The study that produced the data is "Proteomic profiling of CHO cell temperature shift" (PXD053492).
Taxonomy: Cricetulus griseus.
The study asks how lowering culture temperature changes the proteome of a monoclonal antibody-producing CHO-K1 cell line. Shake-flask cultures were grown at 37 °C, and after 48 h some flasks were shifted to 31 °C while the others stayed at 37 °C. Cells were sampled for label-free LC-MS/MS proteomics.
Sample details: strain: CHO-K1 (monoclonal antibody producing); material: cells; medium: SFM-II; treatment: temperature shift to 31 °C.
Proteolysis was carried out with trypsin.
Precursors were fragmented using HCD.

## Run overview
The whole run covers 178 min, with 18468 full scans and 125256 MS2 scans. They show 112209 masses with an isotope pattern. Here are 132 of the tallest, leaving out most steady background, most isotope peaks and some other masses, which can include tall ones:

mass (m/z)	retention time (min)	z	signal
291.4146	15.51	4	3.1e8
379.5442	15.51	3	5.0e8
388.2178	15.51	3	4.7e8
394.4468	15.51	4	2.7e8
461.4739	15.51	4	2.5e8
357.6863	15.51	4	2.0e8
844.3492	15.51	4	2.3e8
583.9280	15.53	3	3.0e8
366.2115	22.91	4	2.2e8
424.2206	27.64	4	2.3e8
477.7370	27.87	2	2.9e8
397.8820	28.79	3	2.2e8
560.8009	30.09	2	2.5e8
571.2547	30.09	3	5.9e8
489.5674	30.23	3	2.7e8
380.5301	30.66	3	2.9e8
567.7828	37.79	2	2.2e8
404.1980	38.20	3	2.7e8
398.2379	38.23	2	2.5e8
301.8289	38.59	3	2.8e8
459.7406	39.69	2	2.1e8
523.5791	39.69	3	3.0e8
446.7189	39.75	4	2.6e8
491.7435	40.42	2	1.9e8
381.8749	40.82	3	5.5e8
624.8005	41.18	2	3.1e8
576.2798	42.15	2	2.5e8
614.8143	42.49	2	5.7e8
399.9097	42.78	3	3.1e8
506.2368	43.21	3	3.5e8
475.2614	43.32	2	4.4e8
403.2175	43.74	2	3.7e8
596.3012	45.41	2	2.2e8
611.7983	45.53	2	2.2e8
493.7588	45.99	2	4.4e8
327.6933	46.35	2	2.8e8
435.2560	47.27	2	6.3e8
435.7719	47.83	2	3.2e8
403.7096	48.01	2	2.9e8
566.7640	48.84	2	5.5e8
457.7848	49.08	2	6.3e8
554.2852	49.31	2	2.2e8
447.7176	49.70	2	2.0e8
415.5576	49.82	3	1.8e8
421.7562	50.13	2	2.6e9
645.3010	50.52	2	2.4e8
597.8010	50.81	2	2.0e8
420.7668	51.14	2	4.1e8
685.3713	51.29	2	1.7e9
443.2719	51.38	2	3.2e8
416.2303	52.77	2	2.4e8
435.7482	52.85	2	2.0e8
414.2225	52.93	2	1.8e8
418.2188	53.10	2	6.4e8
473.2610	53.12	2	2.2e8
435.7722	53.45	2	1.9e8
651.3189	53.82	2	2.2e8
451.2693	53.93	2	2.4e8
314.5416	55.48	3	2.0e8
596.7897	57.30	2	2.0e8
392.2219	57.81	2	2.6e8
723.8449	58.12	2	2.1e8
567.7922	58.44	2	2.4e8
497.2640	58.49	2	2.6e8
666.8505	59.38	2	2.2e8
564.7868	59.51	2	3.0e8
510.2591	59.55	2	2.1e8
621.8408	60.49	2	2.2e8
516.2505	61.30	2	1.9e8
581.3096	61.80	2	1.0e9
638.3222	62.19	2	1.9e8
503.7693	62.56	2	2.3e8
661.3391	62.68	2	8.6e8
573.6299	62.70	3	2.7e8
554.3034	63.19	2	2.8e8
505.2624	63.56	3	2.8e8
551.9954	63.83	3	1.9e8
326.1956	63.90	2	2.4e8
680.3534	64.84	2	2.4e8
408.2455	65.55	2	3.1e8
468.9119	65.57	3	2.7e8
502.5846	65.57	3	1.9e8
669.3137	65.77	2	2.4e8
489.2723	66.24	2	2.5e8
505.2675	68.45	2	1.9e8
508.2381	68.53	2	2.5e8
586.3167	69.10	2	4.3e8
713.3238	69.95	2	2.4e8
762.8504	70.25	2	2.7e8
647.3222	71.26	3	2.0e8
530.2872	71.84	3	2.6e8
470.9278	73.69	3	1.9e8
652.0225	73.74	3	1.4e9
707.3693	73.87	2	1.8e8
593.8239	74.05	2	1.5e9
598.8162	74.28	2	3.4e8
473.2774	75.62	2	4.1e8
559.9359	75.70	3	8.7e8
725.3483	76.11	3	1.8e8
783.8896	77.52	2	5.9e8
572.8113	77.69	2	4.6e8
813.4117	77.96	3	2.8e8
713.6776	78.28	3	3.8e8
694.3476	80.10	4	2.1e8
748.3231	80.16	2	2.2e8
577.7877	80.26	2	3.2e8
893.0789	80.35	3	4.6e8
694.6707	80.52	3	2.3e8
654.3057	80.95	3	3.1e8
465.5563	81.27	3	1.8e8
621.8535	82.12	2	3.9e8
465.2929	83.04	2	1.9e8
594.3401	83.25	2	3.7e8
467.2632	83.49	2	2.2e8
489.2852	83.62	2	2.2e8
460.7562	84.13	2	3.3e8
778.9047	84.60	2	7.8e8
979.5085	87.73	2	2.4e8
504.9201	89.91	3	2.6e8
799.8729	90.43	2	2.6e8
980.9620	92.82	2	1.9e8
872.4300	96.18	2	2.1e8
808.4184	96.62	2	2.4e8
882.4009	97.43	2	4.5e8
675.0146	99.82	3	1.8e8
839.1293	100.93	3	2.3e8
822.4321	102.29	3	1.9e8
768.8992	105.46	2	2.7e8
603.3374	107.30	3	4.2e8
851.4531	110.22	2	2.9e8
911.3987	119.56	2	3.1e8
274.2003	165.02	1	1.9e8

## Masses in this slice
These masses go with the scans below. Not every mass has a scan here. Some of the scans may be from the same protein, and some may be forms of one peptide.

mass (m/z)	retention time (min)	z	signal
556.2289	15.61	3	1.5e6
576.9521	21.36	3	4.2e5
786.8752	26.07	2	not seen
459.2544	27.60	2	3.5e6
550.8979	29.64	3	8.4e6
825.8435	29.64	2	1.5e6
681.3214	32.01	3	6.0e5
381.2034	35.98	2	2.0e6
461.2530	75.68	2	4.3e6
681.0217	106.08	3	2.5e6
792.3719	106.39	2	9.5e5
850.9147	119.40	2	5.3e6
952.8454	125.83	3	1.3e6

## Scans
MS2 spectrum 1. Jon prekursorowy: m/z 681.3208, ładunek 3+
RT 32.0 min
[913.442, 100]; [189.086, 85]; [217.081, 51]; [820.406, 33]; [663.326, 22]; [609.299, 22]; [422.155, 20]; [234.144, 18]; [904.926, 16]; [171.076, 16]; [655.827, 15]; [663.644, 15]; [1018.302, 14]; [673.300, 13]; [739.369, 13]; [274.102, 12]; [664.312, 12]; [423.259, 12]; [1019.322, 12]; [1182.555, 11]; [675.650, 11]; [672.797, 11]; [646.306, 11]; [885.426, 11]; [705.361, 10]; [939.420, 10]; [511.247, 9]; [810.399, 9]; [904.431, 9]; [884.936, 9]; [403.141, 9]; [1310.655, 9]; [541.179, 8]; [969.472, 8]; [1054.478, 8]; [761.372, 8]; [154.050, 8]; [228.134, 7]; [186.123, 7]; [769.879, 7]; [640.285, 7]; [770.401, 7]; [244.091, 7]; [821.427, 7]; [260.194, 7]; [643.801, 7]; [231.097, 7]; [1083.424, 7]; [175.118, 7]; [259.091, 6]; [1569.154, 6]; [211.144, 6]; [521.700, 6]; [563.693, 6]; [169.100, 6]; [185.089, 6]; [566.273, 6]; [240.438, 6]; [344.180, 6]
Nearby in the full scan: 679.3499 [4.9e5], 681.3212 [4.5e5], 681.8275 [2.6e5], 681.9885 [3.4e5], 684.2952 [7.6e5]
Labelled peaks:
- y2 +SK, 234.144
- y4 +NY, 511.247
- y5 +E, 640.285
- y6 +V, 739.369
- y7 +A, 810.399
- y9 +DE, 1054.478
- y10 +K, 1182.555
- y11 +K, 1310.655
- y11^2+, 655.827
- y12^2+ +V, 705.361
- y13^2+ +E, 769.879
- y14^2+ +T, 820.406
- y15^2+ +E, 884.936
- y16^2+ +G, 913.442
- y16^3+, 609.299
- b2 +SE, 217.081
- b3 +G, 274.102
- b4 +E, 403.141
- b16^2+, 904.926
- y13-NH3^2+, 761.372
- y16-H2O^2+, 904.431
- b12-NH3^2+, 643.801
- b17-H2O^2+, 939.420
- a2, 189.086
- p-NH3^3+, 675.650
- internal-ET, 231.097
- internal-EN, 244.091
Peptide matches: {"SEGETEVKKDEAVENYSK": "99%"}
From: Spermatid perinuclear RNA-binding protein (Strbp, G3HLH5)

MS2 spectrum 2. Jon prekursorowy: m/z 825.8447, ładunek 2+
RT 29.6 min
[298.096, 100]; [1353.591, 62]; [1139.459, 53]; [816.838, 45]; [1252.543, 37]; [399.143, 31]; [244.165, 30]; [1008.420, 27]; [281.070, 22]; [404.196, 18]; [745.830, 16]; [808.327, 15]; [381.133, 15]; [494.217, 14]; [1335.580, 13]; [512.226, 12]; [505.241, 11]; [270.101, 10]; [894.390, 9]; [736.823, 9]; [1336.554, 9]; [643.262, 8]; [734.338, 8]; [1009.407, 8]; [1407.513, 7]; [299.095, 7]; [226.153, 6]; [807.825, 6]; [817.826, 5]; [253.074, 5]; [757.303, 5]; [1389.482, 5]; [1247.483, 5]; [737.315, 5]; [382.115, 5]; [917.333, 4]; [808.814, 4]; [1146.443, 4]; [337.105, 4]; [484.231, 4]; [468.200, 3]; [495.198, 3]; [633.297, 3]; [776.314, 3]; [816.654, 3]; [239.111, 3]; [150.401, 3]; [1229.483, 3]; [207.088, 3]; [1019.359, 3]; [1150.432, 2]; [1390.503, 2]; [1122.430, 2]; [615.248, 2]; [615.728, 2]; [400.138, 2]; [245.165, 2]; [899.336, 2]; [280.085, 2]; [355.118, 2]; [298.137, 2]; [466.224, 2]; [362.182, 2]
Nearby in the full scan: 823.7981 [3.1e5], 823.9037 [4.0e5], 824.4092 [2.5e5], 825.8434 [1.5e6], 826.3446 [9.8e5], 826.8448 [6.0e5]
Labelled peaks:
- y2 +PK, 244.165
- y3 +C[Carbamidomethyl], 404.196
- y4 +T, 505.241
- y5 +Q, 633.297
- y6 +T, 734.338
- y7 +C[Carbamidomethyl], 894.390
- y8 +N, 1008.420
- y9 +M, 1139.459
- y10 +I, 1252.543
- y11 +T, 1353.591
- y12^2+ +H, 745.830
- b2 +C[Carbamidomethyl]H, 298.096
- b3 +T, 399.143
- b4 +I, 512.226
- b5 +M, 643.262
- b6 +N, 757.303
- b7 +C[Carbamidomethyl], 917.333
- b9 +TQ, 1146.443
- b10 +T, 1247.483
- b11 +C[Carbamidomethyl], 1407.513
- y2-H2O, 226.153
- y9-NH3, 1122.430
- y11-H2O, 1335.580
- y11-NH3, 1336.554
- y12-H2O^2+, 736.823
- y12-NH3^2+, 737.315
- b2-H2O, 280.085
- b3-H2O, 381.133
- b4-H2O, 494.217
- b7-H2O, 899.336
- b10-H2O, 1229.483
- b10-H2O^2+, 615.248
- b10-NH3^2+, 615.728
- b11-NH3, 1390.503
- a2, 270.101
- a4, 484.231
- p-H2O^2+, 816.838
- internal-HT, 239.111
Peptide matches: {"C[Carbamidomethyl]HTIMNC[Carbamidomethyl]TQTC[Carbamidomethyl]PK": "99%"}
From: Succinate dehydrogenase [ubiquinone] iron-sulfur subunit, mitochondrial (Sdhb, A0A3L7I8S0)

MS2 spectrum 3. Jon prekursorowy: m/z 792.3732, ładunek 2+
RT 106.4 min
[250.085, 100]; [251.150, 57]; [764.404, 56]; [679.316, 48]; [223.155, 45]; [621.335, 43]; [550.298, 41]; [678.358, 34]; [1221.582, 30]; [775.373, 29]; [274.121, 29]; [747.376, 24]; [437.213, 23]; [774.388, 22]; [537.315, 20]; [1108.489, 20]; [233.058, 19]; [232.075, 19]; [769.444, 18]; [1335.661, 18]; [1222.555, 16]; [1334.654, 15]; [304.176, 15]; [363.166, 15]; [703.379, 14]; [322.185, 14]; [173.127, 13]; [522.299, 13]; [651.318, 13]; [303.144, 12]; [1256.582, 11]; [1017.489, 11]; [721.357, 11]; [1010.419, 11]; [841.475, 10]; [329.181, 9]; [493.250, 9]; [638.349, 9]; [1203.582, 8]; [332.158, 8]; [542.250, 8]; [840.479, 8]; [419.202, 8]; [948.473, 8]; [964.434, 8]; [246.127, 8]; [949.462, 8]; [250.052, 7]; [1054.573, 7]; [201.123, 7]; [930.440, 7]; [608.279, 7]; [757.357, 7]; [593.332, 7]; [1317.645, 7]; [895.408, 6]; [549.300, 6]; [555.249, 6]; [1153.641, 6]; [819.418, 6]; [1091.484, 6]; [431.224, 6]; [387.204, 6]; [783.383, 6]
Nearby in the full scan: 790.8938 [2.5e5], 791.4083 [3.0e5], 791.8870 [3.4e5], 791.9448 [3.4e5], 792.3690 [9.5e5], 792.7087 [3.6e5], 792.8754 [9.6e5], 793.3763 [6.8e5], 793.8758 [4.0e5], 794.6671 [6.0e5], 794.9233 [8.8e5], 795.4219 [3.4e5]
Labelled peaks:
- y2 +C[Carbamidomethyl]A, 250.085
- y3 +L, 363.166
- b7, 819.418
- b9 +EC[Carbamidomethyl], 1108.489
- b10 +I, 1221.582
- b11 +L, 1334.654
- y2-H2O, 232.075
- b6-H2O, 638.349
- b8-H2O, 930.440
- internal-C[Carbamidomethyl]IL, 387.204
- b11 M+1, 1335.661
Peptide matches: {"EKLDGLYEC[Carbamidomethyl]ILC[Carbamidomethyl]A": "90%"}
From: Succinate dehydrogenase [ubiquinone] iron-sulfur subunit, mitochondrial (Sdhb, A0A3L7I8S0)

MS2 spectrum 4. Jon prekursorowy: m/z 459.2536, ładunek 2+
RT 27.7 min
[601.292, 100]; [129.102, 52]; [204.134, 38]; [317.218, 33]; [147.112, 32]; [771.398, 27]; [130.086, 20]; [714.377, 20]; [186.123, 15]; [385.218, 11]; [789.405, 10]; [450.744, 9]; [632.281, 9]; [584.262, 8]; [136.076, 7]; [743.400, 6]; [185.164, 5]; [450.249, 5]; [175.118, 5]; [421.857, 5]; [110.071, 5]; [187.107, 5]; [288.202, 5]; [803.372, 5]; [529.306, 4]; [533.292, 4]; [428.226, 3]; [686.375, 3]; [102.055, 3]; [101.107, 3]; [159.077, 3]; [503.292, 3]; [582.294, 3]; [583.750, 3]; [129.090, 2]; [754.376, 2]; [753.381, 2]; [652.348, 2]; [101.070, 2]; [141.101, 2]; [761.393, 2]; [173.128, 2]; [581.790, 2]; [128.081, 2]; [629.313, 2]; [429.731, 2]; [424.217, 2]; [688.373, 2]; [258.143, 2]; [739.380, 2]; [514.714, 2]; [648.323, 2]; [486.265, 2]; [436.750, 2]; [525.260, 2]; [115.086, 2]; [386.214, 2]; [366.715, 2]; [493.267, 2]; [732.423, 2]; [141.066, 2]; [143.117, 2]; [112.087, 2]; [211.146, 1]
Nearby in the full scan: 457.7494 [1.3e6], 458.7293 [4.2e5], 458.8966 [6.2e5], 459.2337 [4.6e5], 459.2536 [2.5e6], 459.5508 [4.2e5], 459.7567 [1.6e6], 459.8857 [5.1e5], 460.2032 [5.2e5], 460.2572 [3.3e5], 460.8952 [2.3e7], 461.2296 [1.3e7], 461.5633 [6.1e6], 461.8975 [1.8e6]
Labelled peaks:
- y1 +K, 147.112
- y2 +G, 204.134
- y3 +L, 317.218
- y5 +TD, 533.292
- y6 +D, 648.323
- b3 +RID, 385.218
- b4 +T, 486.265
- b5 +D, 601.292
- b6 +L, 714.377
- b7 +G, 771.398
- y1-H2O, 129.102
- y1-NH3, 130.086
- y2-H2O, 186.123
- y2-NH3, 187.107
- y5-H2O^2+, 258.143
- b5-NH3, 584.262
- b7-H2O, 753.381
- b7-NH3, 754.376
- a7, 743.400
- p-H2O^2+, 450.249
- p-NH3^2+, 450.744
- immonium K, 101.107
- immonium R-NH3, 112.087
Peptide matches: {"RIDTDLGK": "99%"}
From: Succinate dehydrogenase [ubiquinone] iron-sulfur subunit, mitochondrial (Sdhb, A0A3L7I8S0)

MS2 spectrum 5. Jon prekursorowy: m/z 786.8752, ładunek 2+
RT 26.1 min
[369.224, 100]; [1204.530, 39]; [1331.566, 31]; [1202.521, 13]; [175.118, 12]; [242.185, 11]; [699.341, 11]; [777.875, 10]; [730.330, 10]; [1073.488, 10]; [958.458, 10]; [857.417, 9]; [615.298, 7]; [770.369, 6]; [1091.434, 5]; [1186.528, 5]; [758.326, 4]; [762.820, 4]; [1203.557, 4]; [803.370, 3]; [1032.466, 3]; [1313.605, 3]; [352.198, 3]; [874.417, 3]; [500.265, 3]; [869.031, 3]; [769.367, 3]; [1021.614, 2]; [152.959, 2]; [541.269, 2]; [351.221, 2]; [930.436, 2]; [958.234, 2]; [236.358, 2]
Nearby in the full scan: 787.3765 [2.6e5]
Labelled peaks:
- y1 +R, 175.118
- y3 +PP, 369.224
- y5 +GD, 541.269
- y7 +GT, 699.341
- y8 +A, 770.369
- y9 +S, 857.417
- y10 +T, 958.458
- y11 +D, 1073.488
- y12 +E, 1202.521
- y13 +E, 1331.566
- y14^2+ +K, 730.330
- b2 +LK, 242.185
- b4 +EE, 500.265
- b5 +D, 615.298
- b7 +TS, 803.370
- b8 +A, 874.417
- b10 +GT, 1032.466
- b12 +GD, 1204.530
- y3-NH3, 352.198
- b12-H2O, 1186.528
- p-H2O^2+, 777.875
Peptide matches: {"LKEEDTSAGTGDPPR": "99%"}
From: Ubiquitin carboxyl-terminal hydrolase (Usp5, G3GUP7)

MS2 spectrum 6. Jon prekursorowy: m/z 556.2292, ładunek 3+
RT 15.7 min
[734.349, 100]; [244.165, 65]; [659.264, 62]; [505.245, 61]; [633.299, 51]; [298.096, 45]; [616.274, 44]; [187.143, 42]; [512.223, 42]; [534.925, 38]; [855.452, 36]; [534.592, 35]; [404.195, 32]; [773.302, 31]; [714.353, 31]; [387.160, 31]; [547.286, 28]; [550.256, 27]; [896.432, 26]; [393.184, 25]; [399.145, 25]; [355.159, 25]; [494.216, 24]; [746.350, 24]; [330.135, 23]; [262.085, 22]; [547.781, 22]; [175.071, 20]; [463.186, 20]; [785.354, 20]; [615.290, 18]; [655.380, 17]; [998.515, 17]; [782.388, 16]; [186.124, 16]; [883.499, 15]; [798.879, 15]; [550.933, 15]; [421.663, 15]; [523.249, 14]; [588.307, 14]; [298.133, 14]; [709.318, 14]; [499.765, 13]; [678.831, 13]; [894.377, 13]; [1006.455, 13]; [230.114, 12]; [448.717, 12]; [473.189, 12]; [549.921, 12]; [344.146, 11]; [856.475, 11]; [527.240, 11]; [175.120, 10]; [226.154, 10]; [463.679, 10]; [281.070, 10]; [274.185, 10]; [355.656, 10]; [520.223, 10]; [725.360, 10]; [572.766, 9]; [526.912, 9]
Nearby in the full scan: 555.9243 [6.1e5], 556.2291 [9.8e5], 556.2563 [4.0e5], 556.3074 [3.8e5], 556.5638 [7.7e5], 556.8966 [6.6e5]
Compared with scan 2, this peptide measures about 15.99 Da heavier. The peaks in common include scan 2's b3, b4, y2, y3, y4, y5, y6 and y7. Moved by the same mass: scan 2's b5 to 659.264, b6 to 773.302.
Labelled peaks:
- y2 +PK, 244.165
- y3 +C[Carbamidomethyl], 404.195
- y4 +T, 505.245
- y5 +Q, 633.299
- y6 +T, 734.349
- y7 +C[Carbamidomethyl], 894.377
- b2 +C[Carbamidomethyl]H, 298.096
- b3 +T, 399.145
- b4 +I, 512.223
- b5 +M[Oxidation], 659.264
- b5^2+, 330.135
- b6 +N, 773.302
- b6^2+, 387.160
- y2-H2O, 226.154
- y5-H2O, 615.290
- y5-NH3, 616.274
- b4-H2O, 494.216
- internal-TQ, 230.114
- internal-M[Oxidation]N, 262.085
Peptide matches: {"C[Carbamidomethyl]HTIM[Oxidation]NC[Carbamidomethyl]TQTC[Carbamidomethyl]PK": "99%"}
From: Succinate dehydrogenase [ubiquinone] iron-sulfur subunit, mitochondrial (Sdhb, A0A3L7I8S0)

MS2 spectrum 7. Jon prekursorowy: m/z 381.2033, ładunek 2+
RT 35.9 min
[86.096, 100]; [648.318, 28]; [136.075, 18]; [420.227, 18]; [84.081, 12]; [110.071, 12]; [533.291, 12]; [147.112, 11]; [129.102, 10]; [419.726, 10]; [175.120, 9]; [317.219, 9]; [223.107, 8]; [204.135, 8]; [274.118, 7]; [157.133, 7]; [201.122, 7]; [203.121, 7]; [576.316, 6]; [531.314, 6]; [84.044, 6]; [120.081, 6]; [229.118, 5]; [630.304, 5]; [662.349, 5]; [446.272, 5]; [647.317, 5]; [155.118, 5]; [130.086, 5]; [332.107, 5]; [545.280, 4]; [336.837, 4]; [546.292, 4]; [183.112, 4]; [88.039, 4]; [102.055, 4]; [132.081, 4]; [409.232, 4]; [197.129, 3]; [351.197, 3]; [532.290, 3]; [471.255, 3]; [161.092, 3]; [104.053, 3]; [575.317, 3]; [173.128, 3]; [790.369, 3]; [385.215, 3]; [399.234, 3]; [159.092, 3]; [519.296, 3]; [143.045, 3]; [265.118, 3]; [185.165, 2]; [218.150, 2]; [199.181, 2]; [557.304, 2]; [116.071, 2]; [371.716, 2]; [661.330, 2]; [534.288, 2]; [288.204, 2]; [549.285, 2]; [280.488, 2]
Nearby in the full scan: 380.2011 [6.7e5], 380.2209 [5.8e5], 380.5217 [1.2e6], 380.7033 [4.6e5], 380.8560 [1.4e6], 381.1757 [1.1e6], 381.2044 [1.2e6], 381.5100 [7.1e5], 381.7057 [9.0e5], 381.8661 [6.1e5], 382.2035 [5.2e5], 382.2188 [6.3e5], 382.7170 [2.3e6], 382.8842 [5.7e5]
Against scan 4, this peptide measures about 156.10 Da lighter. Recurring here: that scan's y1, y2, y3, y5 and y6. Moved by the same mass: scan 4's b3 to 229.118 (b2 here).
Labelled peaks:
- y1 +K, 147.112
- y2 +G, 204.135
- y3 +L, 317.219
- y5 +TD, 533.291
- y6 +D, 648.318
- b2 +ID, 229.118
- y1-H2O, 129.102
- y1-NH3, 130.086
- y6-H2O, 630.304
- a2, 201.122
- internal-DTD, 332.107
- immonium K-NH3, 84.081
- immonium L/I, 86.096
- immonium D, 88.039
Peptide matches: {"IDTDLGK": "98%"}
From: Succinate dehydrogenase [ubiquinone] iron-sulfur subunit, mitochondrial (Sdhb, A0A3L7I8S0)

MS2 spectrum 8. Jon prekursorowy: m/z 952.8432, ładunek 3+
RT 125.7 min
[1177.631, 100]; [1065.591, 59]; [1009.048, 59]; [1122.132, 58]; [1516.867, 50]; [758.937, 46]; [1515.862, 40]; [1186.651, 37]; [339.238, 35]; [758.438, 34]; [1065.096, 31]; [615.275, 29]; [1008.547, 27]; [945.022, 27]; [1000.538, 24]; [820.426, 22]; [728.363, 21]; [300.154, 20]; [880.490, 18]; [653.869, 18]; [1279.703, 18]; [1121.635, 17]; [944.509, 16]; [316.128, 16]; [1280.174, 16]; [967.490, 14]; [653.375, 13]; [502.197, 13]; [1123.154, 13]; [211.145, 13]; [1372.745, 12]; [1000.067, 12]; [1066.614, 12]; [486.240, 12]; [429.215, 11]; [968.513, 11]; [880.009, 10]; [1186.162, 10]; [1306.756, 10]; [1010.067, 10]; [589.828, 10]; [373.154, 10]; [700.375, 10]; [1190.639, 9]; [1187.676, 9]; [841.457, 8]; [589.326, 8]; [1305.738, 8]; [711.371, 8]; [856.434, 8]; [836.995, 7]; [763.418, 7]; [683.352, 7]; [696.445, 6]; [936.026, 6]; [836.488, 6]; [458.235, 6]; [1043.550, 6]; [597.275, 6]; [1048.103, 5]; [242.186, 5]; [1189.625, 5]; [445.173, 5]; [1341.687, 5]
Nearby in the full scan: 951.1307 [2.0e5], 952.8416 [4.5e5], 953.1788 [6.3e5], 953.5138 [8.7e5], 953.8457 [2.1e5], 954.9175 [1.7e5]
Labelled peaks:
- y7, 763.418
- y8 +G, 820.426
- y9 +F, 967.490
- y11 +PL, 1177.631
- y11^2+, 589.326
- y12 +K, 1305.738
- y12^2+, 653.375
- y14 +PL, 1515.862
- y14^2+, 758.438
- y16^2+ +GV, 836.488
- y17^2+ +S, 880.009
- y18^2+ +E, 944.509
- y19^2+ +Q, 1008.547
- y20^2+ +I, 1065.096
- y21^2+ +L, 1121.635
- y22^2+ +E, 1186.162
- b3 +IGE, 300.154
- b4 +W, 486.240
- b5 +E, 615.275
- b6 +L, 728.363
- b7 +I, 841.457
- b12, 1341.687
- b5-H2O, 597.275
- b18-H2O^2+, 1010.067
- internal-PL, 211.145
- internal-LK, 242.186
- internal-EW, 316.128
- internal-PLK, 339.238
- internal-GEW, 373.154
- internal-WEL, 429.215
- internal-EWE, 445.173
- internal-GEWE, 502.197
- internal-PLKPLF, 696.445
- y11^2+ M+1, 589.828
- y14^2+ M+1, 758.937
- y16^2+ M+1, 836.995
- y19^2+ M+1, 1009.048
- y20^2+ M+1, 1065.591
- y14 M+1, 1516.867
Peptide matches: {"IGEWELIQESGVPLKPLFGPGYTGIR": "99%"}
From: Ubiquitin carboxyl-terminal hydrolase (Usp5, G3GUP7)

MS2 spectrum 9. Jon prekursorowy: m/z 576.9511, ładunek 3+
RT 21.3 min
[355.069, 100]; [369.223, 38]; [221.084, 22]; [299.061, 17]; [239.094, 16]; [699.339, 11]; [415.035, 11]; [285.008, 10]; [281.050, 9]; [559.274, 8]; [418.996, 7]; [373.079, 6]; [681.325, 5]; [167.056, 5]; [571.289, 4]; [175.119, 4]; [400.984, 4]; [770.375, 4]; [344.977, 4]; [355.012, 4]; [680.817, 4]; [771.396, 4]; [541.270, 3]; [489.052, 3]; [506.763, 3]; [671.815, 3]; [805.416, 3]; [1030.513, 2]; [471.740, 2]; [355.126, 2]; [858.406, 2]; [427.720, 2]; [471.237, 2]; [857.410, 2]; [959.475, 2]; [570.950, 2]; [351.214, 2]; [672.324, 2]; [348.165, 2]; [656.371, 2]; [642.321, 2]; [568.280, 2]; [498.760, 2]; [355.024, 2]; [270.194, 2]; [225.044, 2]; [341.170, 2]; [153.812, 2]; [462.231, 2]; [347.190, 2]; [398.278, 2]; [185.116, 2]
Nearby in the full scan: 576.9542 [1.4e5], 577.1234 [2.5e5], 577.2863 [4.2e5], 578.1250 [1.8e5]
Against scan 5, this peptide measures about 156.10 Da heavier. The peaks in common include scan 5's y1, y3, y5, y7, y8 and y9. Shifted by that mass: scan 5's b4 to 656.371 (b5 here), b5 to 771.396 (b6 here), b7 to 959.475 (b8 here), b8 to 1030.513 (b9 here).
Labelled peaks:
- y1 +R, 175.119
- y3 +PP, 369.223
- y3^2+, 185.116
- y5 +GD, 541.270
- y6 +T, 642.321
- y7 +G, 699.339
- y8 +A, 770.375
- y9 +S, 857.410
- b2 +RL, 270.194
- b5 +KEE, 656.371
- b6 +D, 771.396
- b8 +TS, 959.475
- b9 +A, 1030.513
- b13^2+, 680.817
- y3-H2O, 351.214
- y7-H2O, 681.325
- y7-H2O^2+, 341.170
- b7-H2O^2+, 427.720
- b8-H2O^2+, 471.237
- b13-H2O^2+, 671.815
- p-H2O^3+, 570.950
- b8-H2O^2+ M+1, 471.740
- y9 M+1, 858.406
Peptide matches: {"RLKEEDTSAGTGDPPR": "99%"}
From: Ubiquitin carboxyl-terminal hydrolase (Usp5, G3GUP7)

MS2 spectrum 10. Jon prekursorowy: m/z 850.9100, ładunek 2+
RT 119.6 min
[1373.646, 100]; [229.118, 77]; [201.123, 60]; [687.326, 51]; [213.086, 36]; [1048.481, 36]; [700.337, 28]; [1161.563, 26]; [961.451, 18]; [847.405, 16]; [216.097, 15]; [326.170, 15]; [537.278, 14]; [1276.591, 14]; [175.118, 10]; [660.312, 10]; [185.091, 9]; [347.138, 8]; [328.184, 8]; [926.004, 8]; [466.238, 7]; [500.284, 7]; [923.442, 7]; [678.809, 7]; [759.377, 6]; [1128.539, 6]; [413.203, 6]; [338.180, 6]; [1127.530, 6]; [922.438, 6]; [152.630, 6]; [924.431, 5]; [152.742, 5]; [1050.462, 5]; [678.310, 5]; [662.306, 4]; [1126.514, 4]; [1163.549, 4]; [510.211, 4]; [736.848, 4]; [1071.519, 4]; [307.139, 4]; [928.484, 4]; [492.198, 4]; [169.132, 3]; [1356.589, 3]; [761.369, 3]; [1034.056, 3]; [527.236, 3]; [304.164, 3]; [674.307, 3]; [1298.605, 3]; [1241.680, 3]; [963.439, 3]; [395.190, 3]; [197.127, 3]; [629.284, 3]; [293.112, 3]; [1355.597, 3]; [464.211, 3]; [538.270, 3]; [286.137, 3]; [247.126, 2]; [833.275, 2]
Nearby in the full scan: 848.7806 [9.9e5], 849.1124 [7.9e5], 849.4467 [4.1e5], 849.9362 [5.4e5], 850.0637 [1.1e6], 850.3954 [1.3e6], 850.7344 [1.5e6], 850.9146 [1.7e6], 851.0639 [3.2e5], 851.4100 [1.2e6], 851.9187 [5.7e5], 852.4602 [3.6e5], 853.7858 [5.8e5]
Labelled peaks:
- y1 +R, 175.118
- y2 +Y, 338.180
- y3 +Q, 466.238
- y4 +A, 537.278
- y5 +Y, 700.337
- y6 +F, 847.405
- y7 +N, 961.451
- y8 +S, 1048.481
- y9 +L, 1161.563
- y10 +D, 1276.591
- y11 +P, 1373.646
- y11^2+, 687.326
- b2 +DL, 229.118
- b3 +V, 328.184
- y11-NH3^2+, 678.809
- a2, 201.123
- internal-VP-CO, 169.132
- internal-PD-CO, 185.091
- internal-VP, 197.127
- internal-PD, 213.086
- internal-PDL, 326.170
- internal-PDLS, 413.203
- internal-PDLSNF, 674.307
Peptide matches: {"DLVPDLSNFYAQYR": "99%"}
From: Succinate dehydrogenase [ubiquinone] iron-sulfur subunit, mitochondrial (Sdhb, A0A3L7I8S0)
Likely interfering peptide: SQMIYEIIDNSQGFYVC[Carbamidomethyl]PVER (3+), giving b2 216.097, b3 347.138, y4 500.284, y5 660.312, y6 759.377, y7 922.438

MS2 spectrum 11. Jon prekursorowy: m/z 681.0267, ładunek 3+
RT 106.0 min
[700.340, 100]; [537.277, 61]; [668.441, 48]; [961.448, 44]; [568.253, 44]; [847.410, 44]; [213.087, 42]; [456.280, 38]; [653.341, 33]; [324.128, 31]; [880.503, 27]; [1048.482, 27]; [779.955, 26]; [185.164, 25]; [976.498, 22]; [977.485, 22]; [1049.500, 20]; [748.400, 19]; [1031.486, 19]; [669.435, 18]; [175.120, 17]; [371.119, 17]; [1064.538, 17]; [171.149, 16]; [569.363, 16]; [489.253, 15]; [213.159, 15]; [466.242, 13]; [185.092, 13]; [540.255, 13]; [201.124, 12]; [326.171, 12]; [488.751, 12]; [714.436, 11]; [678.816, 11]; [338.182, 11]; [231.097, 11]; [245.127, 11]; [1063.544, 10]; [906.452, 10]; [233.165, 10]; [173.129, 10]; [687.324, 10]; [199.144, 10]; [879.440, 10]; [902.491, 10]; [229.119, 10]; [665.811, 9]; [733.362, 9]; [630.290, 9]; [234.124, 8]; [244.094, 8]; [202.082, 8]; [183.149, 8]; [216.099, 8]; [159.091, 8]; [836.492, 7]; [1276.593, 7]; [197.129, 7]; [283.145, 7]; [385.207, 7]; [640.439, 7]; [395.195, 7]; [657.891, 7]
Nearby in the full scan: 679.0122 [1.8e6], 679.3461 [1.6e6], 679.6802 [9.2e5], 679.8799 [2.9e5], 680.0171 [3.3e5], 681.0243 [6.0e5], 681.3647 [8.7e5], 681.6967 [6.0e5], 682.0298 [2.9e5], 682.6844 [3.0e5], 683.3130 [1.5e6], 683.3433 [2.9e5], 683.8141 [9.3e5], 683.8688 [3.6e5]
Compared with scan 10, the neutral mass is about 340.25 Da heavier. Shared peaks include scan 10's y3, y4, y5, y6, y7, y8, y10 and y11^2+. Moved by the same mass: scan 10's b2 to 569.363 (b5 here), b3 to 668.441 (b6 here).
Labelled peaks:
- y1 +R, 175.120
- y2 +Y, 338.182
- y3 +Q, 466.242
- y4 +A, 537.277
- y5 +Y, 700.340
- y6 +F, 847.410
- y7 +N, 961.448
- y8 +S, 1048.482
- y10 +DL, 1276.593
- y11^2+ +P, 687.324
- b2 +VI, 213.159
- b4 +KD, 456.280
- b5 +L, 569.363
- b6 +V, 668.441
- b8 +PD, 880.503
- y10-NH3^2+, 630.290
- y11-NH3^2+, 678.816
- y15-NH3^2+, 906.452
- a2, 185.164
- a6, 640.439
- internal-LS-CO, 173.129
- internal-PD-CO, 185.092
- internal-VP, 197.129
- internal-LS, 201.124
- internal-SN, 202.082
- internal-PD, 213.087
- internal-DL, 229.119
- internal-PDL, 326.171
Peptide matches: {"VIKDLVPDLSNFYAQYR": "99%"}
From: Succinate dehydrogenase [ubiquinone] iron-sulfur subunit, mitochondrial (Sdhb, A0A3L7I8S0)

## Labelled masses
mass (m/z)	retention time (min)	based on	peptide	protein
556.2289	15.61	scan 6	C[Carbamidomethyl]HTIM[Oxidation]NC[Carbamidomethyl]TQTC[Carbamidomethyl]PK	Sdhb
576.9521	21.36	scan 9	RLKEEDTSAGTGDPPR	Usp5
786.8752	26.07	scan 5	LKEEDTSAGTGDPPR	Usp5
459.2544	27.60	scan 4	RIDTDLGK	Sdhb
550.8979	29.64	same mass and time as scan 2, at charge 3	C[Carbamidomethyl]HTIMNC[Carbamidomethyl]TQTC[Carbamidomethyl]PK	Sdhb
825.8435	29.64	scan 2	C[Carbamidomethyl]HTIMNC[Carbamidomethyl]TQTC[Carbamidomethyl]PK	Sdhb
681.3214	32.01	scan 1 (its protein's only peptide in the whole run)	SEGETEVKKDEAVENYSK	Strbp (rests on one peptide)
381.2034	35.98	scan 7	IDTDLGK	Sdhb
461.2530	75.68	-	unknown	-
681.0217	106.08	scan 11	VIKDLVPDLSNFYAQYR	Sdhb
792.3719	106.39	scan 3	EKLDGLYEC[Carbamidomethyl]ILC[Carbamidomethyl]A	Sdhb
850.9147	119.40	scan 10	DLVPDLSNFYAQYR	Sdhb
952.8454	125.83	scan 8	IGEWELIQESGVPLKPLFGPGYTGIR	Usp5

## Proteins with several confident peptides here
- Scans 2, 3, 4, 6, 7, 10 and 11: 6 peptides of Succinate dehydrogenase [ubiquinone] iron-sulfur subunit, mitochondrial (Sdhb, A0A3L7I8S0). These scans cover residues 122-129, 141-157, 184-196 and 249-261 of its 286 residues.
- Scans 5, 8 and 9: 3 peptides of Ubiquitin carboxyl-terminal hydrolase (Usp5, G3GUP7). These scans cover residues 78-93 and 304-329 of its 835 residues.